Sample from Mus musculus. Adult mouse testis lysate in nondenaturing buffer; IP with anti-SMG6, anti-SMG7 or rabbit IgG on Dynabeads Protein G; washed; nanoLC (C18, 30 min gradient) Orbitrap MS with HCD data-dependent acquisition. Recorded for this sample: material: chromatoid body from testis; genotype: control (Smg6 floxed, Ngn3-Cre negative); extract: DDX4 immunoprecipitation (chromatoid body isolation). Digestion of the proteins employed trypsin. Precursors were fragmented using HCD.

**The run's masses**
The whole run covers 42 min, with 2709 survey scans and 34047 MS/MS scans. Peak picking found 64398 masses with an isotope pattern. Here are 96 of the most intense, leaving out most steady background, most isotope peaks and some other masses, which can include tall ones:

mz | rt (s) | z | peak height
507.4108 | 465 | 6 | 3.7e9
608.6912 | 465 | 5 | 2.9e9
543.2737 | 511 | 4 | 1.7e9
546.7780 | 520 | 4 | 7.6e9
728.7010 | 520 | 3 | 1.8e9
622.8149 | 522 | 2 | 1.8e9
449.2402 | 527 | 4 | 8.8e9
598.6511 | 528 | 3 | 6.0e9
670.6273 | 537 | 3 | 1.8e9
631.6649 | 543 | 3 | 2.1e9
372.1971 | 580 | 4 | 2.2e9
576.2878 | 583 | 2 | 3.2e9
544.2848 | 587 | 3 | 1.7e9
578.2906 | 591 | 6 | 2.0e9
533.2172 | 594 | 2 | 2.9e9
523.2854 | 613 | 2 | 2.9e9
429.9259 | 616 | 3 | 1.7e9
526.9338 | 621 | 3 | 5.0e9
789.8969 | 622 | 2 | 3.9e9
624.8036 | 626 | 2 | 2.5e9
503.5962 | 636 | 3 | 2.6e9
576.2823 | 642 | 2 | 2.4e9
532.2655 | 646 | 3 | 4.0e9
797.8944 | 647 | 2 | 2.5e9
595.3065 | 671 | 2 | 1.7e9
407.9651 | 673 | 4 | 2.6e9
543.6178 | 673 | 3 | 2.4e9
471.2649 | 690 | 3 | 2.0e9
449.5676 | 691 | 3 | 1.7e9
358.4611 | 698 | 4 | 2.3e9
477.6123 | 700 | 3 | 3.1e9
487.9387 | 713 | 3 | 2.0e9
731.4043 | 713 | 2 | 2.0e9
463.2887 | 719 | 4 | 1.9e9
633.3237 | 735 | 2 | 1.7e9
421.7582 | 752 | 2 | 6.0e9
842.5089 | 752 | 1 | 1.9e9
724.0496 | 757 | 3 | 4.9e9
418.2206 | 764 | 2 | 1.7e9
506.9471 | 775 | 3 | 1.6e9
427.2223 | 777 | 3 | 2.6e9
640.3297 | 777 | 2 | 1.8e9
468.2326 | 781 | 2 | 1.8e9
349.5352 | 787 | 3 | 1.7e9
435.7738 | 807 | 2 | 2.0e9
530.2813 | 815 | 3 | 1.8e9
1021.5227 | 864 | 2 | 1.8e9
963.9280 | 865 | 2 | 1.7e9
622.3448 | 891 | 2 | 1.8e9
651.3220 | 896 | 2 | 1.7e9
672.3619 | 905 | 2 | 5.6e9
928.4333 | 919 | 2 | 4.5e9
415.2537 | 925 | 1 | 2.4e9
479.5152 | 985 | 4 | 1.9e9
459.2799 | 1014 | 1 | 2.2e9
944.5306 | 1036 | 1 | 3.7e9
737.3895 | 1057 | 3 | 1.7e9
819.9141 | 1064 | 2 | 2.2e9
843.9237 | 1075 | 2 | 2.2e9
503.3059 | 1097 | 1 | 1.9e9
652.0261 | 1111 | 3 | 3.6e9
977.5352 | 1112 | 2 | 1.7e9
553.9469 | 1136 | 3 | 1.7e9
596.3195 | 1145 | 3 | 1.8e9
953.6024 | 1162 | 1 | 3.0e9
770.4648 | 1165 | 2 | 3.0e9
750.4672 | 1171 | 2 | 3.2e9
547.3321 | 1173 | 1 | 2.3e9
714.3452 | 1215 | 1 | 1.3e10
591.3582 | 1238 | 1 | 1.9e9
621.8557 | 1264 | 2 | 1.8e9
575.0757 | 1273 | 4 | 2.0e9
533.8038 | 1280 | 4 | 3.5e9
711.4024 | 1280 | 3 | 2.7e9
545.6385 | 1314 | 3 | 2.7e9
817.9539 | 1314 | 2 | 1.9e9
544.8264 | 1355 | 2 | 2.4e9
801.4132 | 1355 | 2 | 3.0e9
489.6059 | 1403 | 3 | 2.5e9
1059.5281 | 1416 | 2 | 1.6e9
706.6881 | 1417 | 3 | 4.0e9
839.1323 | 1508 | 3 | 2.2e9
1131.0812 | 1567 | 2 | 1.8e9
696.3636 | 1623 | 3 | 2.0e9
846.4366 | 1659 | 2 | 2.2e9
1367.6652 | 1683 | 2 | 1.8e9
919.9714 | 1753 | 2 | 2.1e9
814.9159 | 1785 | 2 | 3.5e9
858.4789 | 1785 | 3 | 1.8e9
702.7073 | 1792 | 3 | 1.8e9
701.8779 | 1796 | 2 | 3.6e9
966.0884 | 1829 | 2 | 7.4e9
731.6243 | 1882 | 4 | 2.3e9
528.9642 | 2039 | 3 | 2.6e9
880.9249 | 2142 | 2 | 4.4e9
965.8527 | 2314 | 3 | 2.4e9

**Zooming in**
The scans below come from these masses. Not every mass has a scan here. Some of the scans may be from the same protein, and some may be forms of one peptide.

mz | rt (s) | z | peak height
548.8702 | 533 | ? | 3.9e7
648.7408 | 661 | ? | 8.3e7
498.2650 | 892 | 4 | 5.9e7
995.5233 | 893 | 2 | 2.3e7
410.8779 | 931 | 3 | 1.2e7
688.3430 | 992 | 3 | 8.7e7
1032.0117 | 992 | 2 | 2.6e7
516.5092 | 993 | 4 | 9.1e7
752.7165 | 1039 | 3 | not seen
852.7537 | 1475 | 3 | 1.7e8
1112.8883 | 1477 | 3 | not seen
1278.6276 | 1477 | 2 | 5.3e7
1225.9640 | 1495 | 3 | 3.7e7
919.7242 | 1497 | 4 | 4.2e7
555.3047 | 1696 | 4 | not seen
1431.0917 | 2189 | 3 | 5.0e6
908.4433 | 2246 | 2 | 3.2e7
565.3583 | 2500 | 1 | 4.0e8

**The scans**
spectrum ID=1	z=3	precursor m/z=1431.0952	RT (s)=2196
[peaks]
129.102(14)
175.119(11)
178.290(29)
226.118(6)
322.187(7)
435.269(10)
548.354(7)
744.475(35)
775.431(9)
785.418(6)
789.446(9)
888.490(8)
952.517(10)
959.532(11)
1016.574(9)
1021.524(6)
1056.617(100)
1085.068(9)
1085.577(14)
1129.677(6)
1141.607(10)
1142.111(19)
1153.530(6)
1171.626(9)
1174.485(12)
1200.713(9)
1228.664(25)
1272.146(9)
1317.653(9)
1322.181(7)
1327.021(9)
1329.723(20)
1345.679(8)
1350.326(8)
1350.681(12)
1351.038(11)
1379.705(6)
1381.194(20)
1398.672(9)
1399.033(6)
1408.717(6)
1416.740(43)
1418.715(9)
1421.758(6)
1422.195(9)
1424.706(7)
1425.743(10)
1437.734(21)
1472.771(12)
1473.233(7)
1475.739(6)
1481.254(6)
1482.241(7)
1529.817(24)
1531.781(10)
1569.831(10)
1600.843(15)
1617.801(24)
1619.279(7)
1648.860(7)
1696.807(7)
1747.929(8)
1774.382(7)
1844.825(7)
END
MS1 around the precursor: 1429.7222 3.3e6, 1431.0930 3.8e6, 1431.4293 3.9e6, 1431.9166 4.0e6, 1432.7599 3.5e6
Sequences that fit:
  LKPEGLHQLLAGFEDKSAYALC[+57.0215]TFALSTGDPSQPVLLFR selected as M+1, probable
Annotated peaks: y9 1056.62, y13 1416.74, y6 744.48, y11 1228.66, b30(2+) 1617.80, y14 1529.82, b26(2+) 1437.73, y12 1329.72, b25(2+) 1381.19, b21(2+) iso1 1142.11, y15 1600.84, b20(2+) iso1 1085.58, y1 175.12, b21(2+) 1141.61, y3 435.27, b28(2+) 1531.78, y10 1171.63, b7 775.43, b23(2+) 1272.15, b20(2+) 1085.07, b9 1016.57, b11 1200.71, y16 1747.93, b24(2+) 1345.68, y2 322.19, y4 548.35, b15 1648.86, internal-QP 226.12, b10 1129.68, b27(2+) 1481.25

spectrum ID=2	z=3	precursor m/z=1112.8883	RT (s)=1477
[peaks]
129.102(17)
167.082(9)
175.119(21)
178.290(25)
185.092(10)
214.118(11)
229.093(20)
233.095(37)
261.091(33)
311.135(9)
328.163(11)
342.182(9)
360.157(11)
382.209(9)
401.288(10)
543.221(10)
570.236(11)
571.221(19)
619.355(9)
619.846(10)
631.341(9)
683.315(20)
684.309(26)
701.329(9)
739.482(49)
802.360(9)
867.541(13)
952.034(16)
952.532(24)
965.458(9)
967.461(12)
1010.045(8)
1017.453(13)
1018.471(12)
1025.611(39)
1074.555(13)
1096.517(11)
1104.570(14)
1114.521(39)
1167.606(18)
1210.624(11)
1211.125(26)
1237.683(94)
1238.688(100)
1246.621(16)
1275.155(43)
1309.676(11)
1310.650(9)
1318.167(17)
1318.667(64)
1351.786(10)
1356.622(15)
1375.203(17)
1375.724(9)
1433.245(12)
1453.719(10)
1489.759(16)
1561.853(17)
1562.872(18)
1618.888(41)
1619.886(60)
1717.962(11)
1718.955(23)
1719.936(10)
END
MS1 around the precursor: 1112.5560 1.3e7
Sequences that fit:
  EMVNNLSGASGEEDGKVGPN[+0.9840]LPDSAQPLQLLR, probable
Annotated peaks: y11 iso1 1238.69, y11 1237.68, y26(2+) 1318.67, y15 1619.89, y6 739.48, y25(2+) 1275.16, y9 1025.61, a2 233.10, b2 261.09, b6-NH3 684.31, y23(2+) 1211.13, y18(2+) 952.53, y16 1718.96, y1 175.12, b6-H2O 683.32, internal-NN 229.09, b5-NH3 571.22, y14 1562.87, y22(2+) 1167.61, y27(2+) 1375.20, y24(2+) 1246.62, y7 867.54, y20(2+) 1074.56, b5-H2O 570.24, y26-H2O(2+) 1309.68, internal-VNN 328.16, internal-VN 214.12, b3 360.16, y3 401.29, b6 701.33, y11(2+) 619.36, y19(2+) 1010.05

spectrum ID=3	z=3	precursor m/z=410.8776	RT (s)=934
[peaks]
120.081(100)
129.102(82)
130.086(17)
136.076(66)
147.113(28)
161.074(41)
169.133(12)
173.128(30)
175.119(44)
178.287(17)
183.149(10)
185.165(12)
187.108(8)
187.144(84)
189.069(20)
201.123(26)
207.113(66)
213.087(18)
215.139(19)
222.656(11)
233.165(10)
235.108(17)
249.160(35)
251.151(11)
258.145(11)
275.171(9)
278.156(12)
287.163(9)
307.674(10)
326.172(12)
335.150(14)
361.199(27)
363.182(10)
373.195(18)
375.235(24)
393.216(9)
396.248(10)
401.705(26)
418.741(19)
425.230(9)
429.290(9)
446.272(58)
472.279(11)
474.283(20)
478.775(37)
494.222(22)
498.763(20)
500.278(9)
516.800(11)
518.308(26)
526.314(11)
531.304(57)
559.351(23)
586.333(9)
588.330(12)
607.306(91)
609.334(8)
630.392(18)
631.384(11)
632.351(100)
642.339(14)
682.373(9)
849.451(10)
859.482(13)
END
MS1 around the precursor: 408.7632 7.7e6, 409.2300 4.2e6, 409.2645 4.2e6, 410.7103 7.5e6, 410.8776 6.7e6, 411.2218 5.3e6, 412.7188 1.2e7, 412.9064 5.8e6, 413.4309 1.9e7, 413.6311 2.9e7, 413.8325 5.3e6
Sequences that fit:
  SFFSDKQMIK, probable
Annotated peaks: imm F 120.08, y1-H2O 129.10, a2 207.11, y1 147.11, y8(2+) 498.76, b2 235.11, y1-NH3 130.09, y7 849.45, y7(2+) 425.23

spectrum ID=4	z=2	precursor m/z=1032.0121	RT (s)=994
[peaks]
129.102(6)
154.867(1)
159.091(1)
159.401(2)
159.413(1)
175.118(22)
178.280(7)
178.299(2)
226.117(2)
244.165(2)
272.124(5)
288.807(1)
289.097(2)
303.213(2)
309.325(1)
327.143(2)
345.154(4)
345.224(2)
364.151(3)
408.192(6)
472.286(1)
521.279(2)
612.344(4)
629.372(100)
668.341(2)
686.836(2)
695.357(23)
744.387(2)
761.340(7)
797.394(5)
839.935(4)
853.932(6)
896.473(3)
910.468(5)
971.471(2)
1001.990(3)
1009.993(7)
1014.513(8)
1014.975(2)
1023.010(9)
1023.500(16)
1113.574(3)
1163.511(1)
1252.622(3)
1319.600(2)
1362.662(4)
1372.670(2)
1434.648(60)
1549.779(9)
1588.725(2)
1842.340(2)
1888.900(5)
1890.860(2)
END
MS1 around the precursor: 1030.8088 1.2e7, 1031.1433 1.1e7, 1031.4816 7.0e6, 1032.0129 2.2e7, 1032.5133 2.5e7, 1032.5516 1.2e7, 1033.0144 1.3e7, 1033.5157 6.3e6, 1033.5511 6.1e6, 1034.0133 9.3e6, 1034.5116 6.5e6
Sequences that fit:
  WGTLTDC[+57.0215]VVMRDPQTKR, secure
Annotated peaks: y5 629.37, b12 1434.65, y11(2+) 695.36, y1 175.12, prec-NH3(2+) 1023.50, prec-H2O(2+) 1023.01, y8-NH3 1014.51, b16 1888.90, y15(2+) 910.47, y5-NH3 612.34, b3 345.15, y9-NH3 1113.57, internal-PQ 226.12, b3-H2O 327.14, y2 303.21, y11-NH3 1372.67, b10 1163.51, imm W 159.09

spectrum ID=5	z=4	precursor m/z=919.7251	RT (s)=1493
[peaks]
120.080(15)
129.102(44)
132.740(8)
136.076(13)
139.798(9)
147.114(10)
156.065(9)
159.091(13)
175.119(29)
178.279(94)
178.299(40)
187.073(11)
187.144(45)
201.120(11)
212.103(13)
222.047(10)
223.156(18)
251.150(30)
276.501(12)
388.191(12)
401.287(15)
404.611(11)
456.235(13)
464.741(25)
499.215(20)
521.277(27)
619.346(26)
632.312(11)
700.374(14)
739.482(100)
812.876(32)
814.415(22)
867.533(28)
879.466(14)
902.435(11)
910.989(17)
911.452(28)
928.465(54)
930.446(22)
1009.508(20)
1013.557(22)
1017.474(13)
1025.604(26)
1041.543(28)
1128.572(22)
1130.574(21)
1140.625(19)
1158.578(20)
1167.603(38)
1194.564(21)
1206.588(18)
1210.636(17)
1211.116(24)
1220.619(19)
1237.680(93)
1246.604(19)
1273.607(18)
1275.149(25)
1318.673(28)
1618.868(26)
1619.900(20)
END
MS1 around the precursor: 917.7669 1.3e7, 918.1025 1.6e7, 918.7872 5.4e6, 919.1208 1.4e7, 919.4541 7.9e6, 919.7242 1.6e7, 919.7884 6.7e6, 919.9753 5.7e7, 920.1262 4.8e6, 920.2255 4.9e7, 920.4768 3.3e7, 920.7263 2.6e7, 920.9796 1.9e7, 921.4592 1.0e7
Compared with scan 2, the neutral mass is about 339.23 Da heavier. The peaks in common include scan 2's y1, y3, y6, y7, y9, y11 and y11(2+).
Sequences that fit:
  ALREMVNNLSGASGEEDGKVGPNLPDSAQPLQLLR, probable
Annotated peaks: y6 739.48, y11 1237.68, b8 928.47, b11-H2O 1167.60, y1 175.12, y7 867.53, b8-NH3 911.45, b9 1041.54, b9(2+) 521.28, y11(2+) 619.35, y15 1618.87, y9 1025.60, b8(2+) 464.74, b24-H2O(2+) 1211.12, b10 1128.57, b7 814.42, y22-NH3(2+) 1158.58, internal-PDSAQ 499.22, y10 1140.63, y23(2+) 1210.64, y3 401.29, b6 700.37, internal-PN 212.10, internal-LS 201.12

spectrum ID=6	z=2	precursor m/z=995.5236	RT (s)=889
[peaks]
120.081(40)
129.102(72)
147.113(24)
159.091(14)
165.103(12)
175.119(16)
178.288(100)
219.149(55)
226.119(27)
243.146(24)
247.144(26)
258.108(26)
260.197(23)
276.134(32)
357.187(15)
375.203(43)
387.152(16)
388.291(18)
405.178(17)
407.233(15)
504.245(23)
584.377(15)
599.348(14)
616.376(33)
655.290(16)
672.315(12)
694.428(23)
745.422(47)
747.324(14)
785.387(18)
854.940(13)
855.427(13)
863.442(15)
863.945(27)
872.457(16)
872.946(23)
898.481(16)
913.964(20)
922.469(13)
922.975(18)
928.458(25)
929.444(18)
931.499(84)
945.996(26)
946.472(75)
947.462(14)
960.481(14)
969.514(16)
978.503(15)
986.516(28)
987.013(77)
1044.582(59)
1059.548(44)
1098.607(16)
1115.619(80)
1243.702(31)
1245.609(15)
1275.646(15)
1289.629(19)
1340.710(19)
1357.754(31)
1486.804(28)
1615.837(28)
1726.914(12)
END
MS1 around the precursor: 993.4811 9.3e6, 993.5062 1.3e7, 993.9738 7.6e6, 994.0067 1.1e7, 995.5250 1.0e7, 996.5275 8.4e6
Sequences that fit:
  VFQEENKALWENNKLK, secure
Annotated peaks: y7 931.50, y9 1115.62, prec-NH3(2+) 987.01, b8 946.47, y1-H2O 129.10, y8 1044.58, a2 219.15, y6 745.42, b9 1059.55, b3 375.20, imm F 120.08, y5 616.38, internal-FQ 276.13, y11 1357.75, y10 1243.70, prec-H2O(2+) 986.52, y13 1615.84, y12 1486.80, y14-NH3(2+) 863.95, b2 247.14, y15(2+) 946.00, internal-QE 258.11, b8-H2O 928.46, y1 147.11, internal-NK 243.15, b4 504.25, y2 260.20, b15-NH3(2+) 913.96, b15(2+) iso1 922.98, y3 388.29, b8-NH3 929.44, internal-FQE 405.18, y14(2+) 872.46, internal-QEE 387.15, y9-NH3 1098.61, y14-H2O(2+) 863.44, b10 1245.61, b3-H2O 357.19, y5-NH3 599.35, imm W 159.09, b6 747.32, b15(2+) 922.47

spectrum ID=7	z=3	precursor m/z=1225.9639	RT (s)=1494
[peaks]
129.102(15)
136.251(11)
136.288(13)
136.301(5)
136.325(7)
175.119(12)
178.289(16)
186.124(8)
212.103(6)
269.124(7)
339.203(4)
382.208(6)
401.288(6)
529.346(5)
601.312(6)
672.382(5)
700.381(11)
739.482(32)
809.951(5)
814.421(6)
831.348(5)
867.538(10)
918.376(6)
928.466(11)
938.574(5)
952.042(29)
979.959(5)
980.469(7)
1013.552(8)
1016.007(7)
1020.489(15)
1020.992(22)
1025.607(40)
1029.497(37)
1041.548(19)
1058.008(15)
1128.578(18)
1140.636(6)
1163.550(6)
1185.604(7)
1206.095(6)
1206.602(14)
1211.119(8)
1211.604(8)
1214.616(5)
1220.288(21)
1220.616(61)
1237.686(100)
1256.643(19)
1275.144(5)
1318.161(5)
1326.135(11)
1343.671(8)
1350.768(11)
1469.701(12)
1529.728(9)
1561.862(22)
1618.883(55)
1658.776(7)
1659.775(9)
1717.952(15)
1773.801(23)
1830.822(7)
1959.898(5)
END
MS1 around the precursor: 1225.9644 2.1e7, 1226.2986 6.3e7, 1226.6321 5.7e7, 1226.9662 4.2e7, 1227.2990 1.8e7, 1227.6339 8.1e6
Same neutral mass as scan 5, at another charge and at about the same time. The peaks in common include scan 5's y1, y3, y6, y7, y9, y10, y11 and y15.
Sequences that fit:
  ALREMVNNLSGASGEEDGKVGPNLPDSAQPLQLLR, secure
Annotated peaks: y11 1237.69, prec-NH3(3+) iso1 1220.62, y15 1618.88, y9 1025.61, b20(2+) 1029.50, y6 739.48, y18(2+) 952.04, b17 1773.80, b20-NH3(2+) 1020.99, y14 1561.86, prec-NH3(3+) 1220.29, b9 1041.55, b12 1256.64, b10 1128.58, y16 1717.95, b21(2+) 1058.01, b20-H2O(2+) 1020.49, y1 175.12, b8 928.47, b6 700.38, y12 1350.77, b26(2+) 1326.14, y7 867.54, b16 iso1 1659.78, b15 1529.73, a9 1013.55, b13 1343.67, internal-GK 186.12, b19(2+) iso1 980.47, b11 1185.60, b16 1658.78, internal-GPN 269.12, b18 1830.82, internal-PN 212.10, internal-GPNL 382.21, b7 814.42, b23(2+) 1163.55, y10 1140.64, b5 601.31, y3 401.29, y8 938.57, y26(2+) 1318.16, a6 672.38, b19(2+) 979.96, y4 529.35, y15(2+) 809.95, internal-QPL 339.20

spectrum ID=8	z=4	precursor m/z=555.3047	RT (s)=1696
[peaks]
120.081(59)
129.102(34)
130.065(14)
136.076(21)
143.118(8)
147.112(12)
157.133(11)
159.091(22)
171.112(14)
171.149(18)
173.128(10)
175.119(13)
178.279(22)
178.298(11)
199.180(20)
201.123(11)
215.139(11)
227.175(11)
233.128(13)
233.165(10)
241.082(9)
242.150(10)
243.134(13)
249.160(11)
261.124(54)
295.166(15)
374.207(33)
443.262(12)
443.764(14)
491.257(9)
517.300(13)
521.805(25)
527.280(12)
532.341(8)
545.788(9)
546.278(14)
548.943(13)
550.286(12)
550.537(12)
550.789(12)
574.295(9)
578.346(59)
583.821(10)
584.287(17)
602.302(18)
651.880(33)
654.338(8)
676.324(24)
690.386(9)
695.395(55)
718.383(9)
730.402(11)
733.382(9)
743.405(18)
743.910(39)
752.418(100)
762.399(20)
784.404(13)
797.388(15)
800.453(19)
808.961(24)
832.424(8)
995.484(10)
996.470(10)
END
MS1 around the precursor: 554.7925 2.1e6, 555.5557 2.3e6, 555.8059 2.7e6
Sequences that fit:
  LGASSWLNSFLELSGRKPQK, probable
Annotated peaks: y13(2+) 752.42, y10(2+) 578.35, imm F 120.08, y12(2+) 695.40, y13-NH3(2+) 743.91, y1-H2O 129.10, y11(2+) 651.88, y9(2+) 521.81, y14(2+) 808.96, imm W 159.09, y14-NH3(2+) 800.45, y13-H2O(2+) 743.41, b6-H2O 584.29, b2 171.11, internal-LE 243.13, y1 147.11, internal-LS 201.12, internal-LE-CO 215.14, b3 242.15, internal-LS-CO 173.13, a2 143.12

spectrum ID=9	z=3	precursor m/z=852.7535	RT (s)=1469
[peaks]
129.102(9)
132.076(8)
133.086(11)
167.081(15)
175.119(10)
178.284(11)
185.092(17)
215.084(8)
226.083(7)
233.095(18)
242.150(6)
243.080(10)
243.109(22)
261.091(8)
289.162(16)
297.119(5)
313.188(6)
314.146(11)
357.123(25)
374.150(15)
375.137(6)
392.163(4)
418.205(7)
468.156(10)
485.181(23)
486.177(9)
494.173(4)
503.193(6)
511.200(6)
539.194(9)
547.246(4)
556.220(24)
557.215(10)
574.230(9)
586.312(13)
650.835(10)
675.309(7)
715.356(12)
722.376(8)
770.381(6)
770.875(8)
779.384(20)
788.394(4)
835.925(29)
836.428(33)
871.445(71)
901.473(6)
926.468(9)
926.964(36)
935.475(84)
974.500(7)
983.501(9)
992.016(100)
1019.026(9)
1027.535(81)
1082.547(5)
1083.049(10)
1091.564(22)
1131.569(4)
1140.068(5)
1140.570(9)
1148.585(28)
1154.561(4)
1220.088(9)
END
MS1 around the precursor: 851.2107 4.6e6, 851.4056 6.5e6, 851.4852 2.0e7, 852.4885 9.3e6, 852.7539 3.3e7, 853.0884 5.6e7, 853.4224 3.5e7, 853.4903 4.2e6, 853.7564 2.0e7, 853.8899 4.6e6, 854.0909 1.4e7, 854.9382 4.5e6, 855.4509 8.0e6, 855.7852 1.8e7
Sequences that fit:
  EMNQALQALQEENRLLQEENR, secure
Annotated peaks: y16(2+) 992.02, y15(2+) 935.48, y17(2+) 1027.54, y14(2+) 871.45, y15-NH3(2+) 926.96, y13(2+) iso1 836.43, y13(2+) 835.93, y19(2+) 1148.59, b3-H2O 357.12, b5-H2O 556.22, b4-H2O 485.18, y18(2+) 1091.56, internal-NQ 243.11, y12(2+) 779.38, a2 233.10, y2 289.16, internal-MNQ 374.15, y9(2+) 586.31, y11(2+) 715.36, internal-NQA 314.15, y1 175.12, b2-H2O 243.08, y10(2+) 650.84, y18-NH3(2+) 1083.05, y15-H2O(2+) 926.47, y19-NH3(2+) iso1 1140.57, y17-NH3(2+) 1019.03, b5 574.23, y16-NH3(2+) 983.50, b2 261.09, y12-NH3(2+) 770.88, y5 675.31, y3 418.21, y7 901.47, b3 375.14, internal-LQ 242.15, y6-H2O 770.38, internal-QAL 313.19, b4 503.19, y19-NH3(2+) 1140.07, y6 788.39, y4 547.25

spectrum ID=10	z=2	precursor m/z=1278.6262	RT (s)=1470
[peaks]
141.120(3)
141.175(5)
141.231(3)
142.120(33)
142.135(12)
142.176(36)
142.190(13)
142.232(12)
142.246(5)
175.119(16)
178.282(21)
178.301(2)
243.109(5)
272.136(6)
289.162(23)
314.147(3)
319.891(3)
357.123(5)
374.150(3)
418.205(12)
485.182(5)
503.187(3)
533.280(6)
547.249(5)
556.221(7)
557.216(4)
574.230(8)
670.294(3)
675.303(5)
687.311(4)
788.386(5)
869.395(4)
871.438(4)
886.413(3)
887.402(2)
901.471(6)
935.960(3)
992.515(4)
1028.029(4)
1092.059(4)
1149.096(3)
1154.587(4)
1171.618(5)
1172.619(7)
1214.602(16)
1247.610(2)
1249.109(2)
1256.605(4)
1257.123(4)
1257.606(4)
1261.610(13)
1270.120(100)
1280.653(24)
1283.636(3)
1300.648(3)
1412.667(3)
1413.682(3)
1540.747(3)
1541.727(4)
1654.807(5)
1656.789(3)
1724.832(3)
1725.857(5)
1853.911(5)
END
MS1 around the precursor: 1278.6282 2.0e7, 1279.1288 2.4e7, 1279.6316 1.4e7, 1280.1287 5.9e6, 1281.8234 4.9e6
The same neutral mass as scan 9, in a different charge state and at about the same time. The peaks in common include scan 9's y1, y2, y3, y4, y5, y6, y7 and y14(2+).
Sequences that fit:
  EMNQALQALQEENRLLQEENR, secure
Annotated peaks: prec-NH3(2+) 1270.12, y2 289.16, y1 175.12, y3 418.21, b5 574.23, y9 iso1 1172.62, b5-H2O 556.22, y7 901.47, y2-NH3 272.14, y5 675.30, y9 1171.62, internal-NQ 243.11, b4-H2O 485.18, b3-H2O 357.12, y6 788.39, y4 547.25, b8-NH3 869.40, b11 iso1 1257.61, y9-NH3 1154.59, b6 687.31, y14(2+) 871.44, b11 1256.61, y14-NH3 1724.83, b6-NH3 670.29, y11-NH3 iso1 1413.68, b4 503.19, internal-NQA 314.15, y10 1300.65, internal-MNQ 374.15, y12-NH3 1540.75, y11-NH3 1412.67, b8 886.41, y10-NH3 1283.64

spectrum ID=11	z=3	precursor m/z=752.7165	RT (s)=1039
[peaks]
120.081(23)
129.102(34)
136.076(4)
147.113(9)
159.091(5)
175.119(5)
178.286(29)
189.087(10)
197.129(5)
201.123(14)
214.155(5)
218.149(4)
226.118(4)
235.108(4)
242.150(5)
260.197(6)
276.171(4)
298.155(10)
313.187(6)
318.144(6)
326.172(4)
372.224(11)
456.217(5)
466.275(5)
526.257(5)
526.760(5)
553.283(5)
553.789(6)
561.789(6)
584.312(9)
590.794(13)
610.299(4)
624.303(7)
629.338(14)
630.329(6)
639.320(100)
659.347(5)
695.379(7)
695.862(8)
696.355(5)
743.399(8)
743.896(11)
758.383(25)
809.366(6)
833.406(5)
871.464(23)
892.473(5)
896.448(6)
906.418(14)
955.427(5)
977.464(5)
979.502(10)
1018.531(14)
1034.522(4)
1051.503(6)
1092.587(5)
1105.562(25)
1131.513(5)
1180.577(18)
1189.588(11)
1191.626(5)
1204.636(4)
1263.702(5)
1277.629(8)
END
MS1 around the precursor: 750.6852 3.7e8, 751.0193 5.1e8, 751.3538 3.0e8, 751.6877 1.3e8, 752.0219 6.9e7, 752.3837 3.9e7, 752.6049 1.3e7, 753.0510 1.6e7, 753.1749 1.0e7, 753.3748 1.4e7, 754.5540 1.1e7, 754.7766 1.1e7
Sequences that fit:
  GPIGPEGEKGEVGPAGPPGPKGDR selected as M+1, uncertain
Annotated peaks: y12 1105.56, y6 629.34, b13-H2O 1189.59, y15(2+) 695.86, b11 1051.50, y12(2+) iso1 553.79, y12(2+) 553.28, y1 175.12, b11(2+) iso1 526.76, b11(2+) 526.26, b19-H2O(2+) 833.41, y13 1204.64

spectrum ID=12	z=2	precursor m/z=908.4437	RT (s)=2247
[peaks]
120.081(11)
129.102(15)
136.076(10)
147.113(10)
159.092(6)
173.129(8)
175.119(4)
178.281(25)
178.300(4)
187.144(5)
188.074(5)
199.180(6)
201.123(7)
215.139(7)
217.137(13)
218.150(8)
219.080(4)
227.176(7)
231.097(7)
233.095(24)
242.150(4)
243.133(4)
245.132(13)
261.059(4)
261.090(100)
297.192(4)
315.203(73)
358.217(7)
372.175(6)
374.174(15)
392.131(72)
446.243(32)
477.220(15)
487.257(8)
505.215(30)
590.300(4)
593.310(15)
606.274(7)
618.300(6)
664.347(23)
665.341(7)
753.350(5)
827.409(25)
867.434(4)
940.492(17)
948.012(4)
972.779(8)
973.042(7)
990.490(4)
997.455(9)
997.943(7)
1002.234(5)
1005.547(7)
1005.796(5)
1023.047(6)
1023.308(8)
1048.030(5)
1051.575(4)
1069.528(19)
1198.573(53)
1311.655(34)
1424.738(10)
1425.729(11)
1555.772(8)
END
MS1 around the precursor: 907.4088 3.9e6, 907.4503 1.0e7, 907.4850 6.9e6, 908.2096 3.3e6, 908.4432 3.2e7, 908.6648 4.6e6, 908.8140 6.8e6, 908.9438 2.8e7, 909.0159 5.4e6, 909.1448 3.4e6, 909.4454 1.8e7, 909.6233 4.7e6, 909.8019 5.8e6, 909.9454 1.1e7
Sequences that fit:
  MEMLIEELYAFMPAK, secure
Annotated peaks: b2 261.09, y3 315.20, b3 392.13, y10 1198.57, y11 1311.66, y4 446.24, b4 505.22, y7 827.41, a2 233.10, y6 664.35, y9 1069.53, y8 940.49, internal-EML 374.17, a4 477.22, y5 593.31, y1-H2O 129.10, internal-ML 245.13, internal-ML-CO 217.14, imm F 120.08, y12 iso1 1425.73, imm Y 136.08, y1 147.11, y12 1424.74, y2 218.15, y13 1555.77, internal-EMLI 487.26, internal-LI 227.18, internal-IE-CO 215.14, y2-NH3 201.12, internal-MLI 358.22, internal-IEE 372.18, internal-LI-CO 199.18, b5 618.30, internal-IE 243.13, y3-H2O 297.19, a5 590.30

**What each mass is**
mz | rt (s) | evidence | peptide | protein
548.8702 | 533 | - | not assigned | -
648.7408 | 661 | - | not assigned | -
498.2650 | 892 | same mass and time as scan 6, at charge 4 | VFQEENKALWENNKLK | Cby2
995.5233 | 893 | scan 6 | VFQEENKALWENNKLK | Cby2
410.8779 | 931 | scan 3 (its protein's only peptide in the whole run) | SFFSDKQMIK | Mcm4 (rests on one peptide)
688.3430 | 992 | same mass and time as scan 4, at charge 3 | WGTLTDC[+57.0215]VVMRDPQTKR | Hnrnpa3
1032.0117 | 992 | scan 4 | WGTLTDC[+57.0215]VVMRDPQTKR | Hnrnpa3
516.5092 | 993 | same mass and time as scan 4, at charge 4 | WGTLTDC[+57.0215]VVMRDPQTKR | Hnrnpa3
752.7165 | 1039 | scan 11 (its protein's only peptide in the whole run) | GPIGPEGEKGEVGPAGPPGPKGDR selected as M+1 (uncertain) | C1qtnf7, if the peptide is right (rests on one peptide)
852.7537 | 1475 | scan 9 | EMNQALQALQEENRLLQEENR | Cby2
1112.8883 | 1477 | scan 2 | EMVNNLSGASGEEDGKVGPN[+0.9840]LPDSAQPLQLLR | Cby2
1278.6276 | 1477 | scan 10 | EMNQALQALQEENRLLQEENR | Cby2
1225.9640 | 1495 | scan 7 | ALREMVNNLSGASGEEDGKVGPNLPDSAQPLQLLR | Cby2
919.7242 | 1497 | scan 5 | ALREMVNNLSGASGEEDGKVGPNLPDSAQPLQLLR | Cby2
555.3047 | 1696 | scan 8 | LGASSWLNSFLELSGRKPQK | Lipe
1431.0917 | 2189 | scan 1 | LKPEGLHQLLAGFEDKSAYALC[+57.0215]TFALSTGDPSQPVLLFR selected as M+1 | Itpa
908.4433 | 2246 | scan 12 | MEMLIEELYAFMPAK | Cby2
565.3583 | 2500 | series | likely a PEG-type polymer or detergent, in a series 44.026 Da apart in neutral mass | -

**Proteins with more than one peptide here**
- Scans 2, 5, 6, 7, 9, 10 and 12: 5 peptides of Protein chibby homolog 2 (Cby2, Q32MG2). These scans cover residues 323-378, 389-404 and 421-435 of its 446 residues.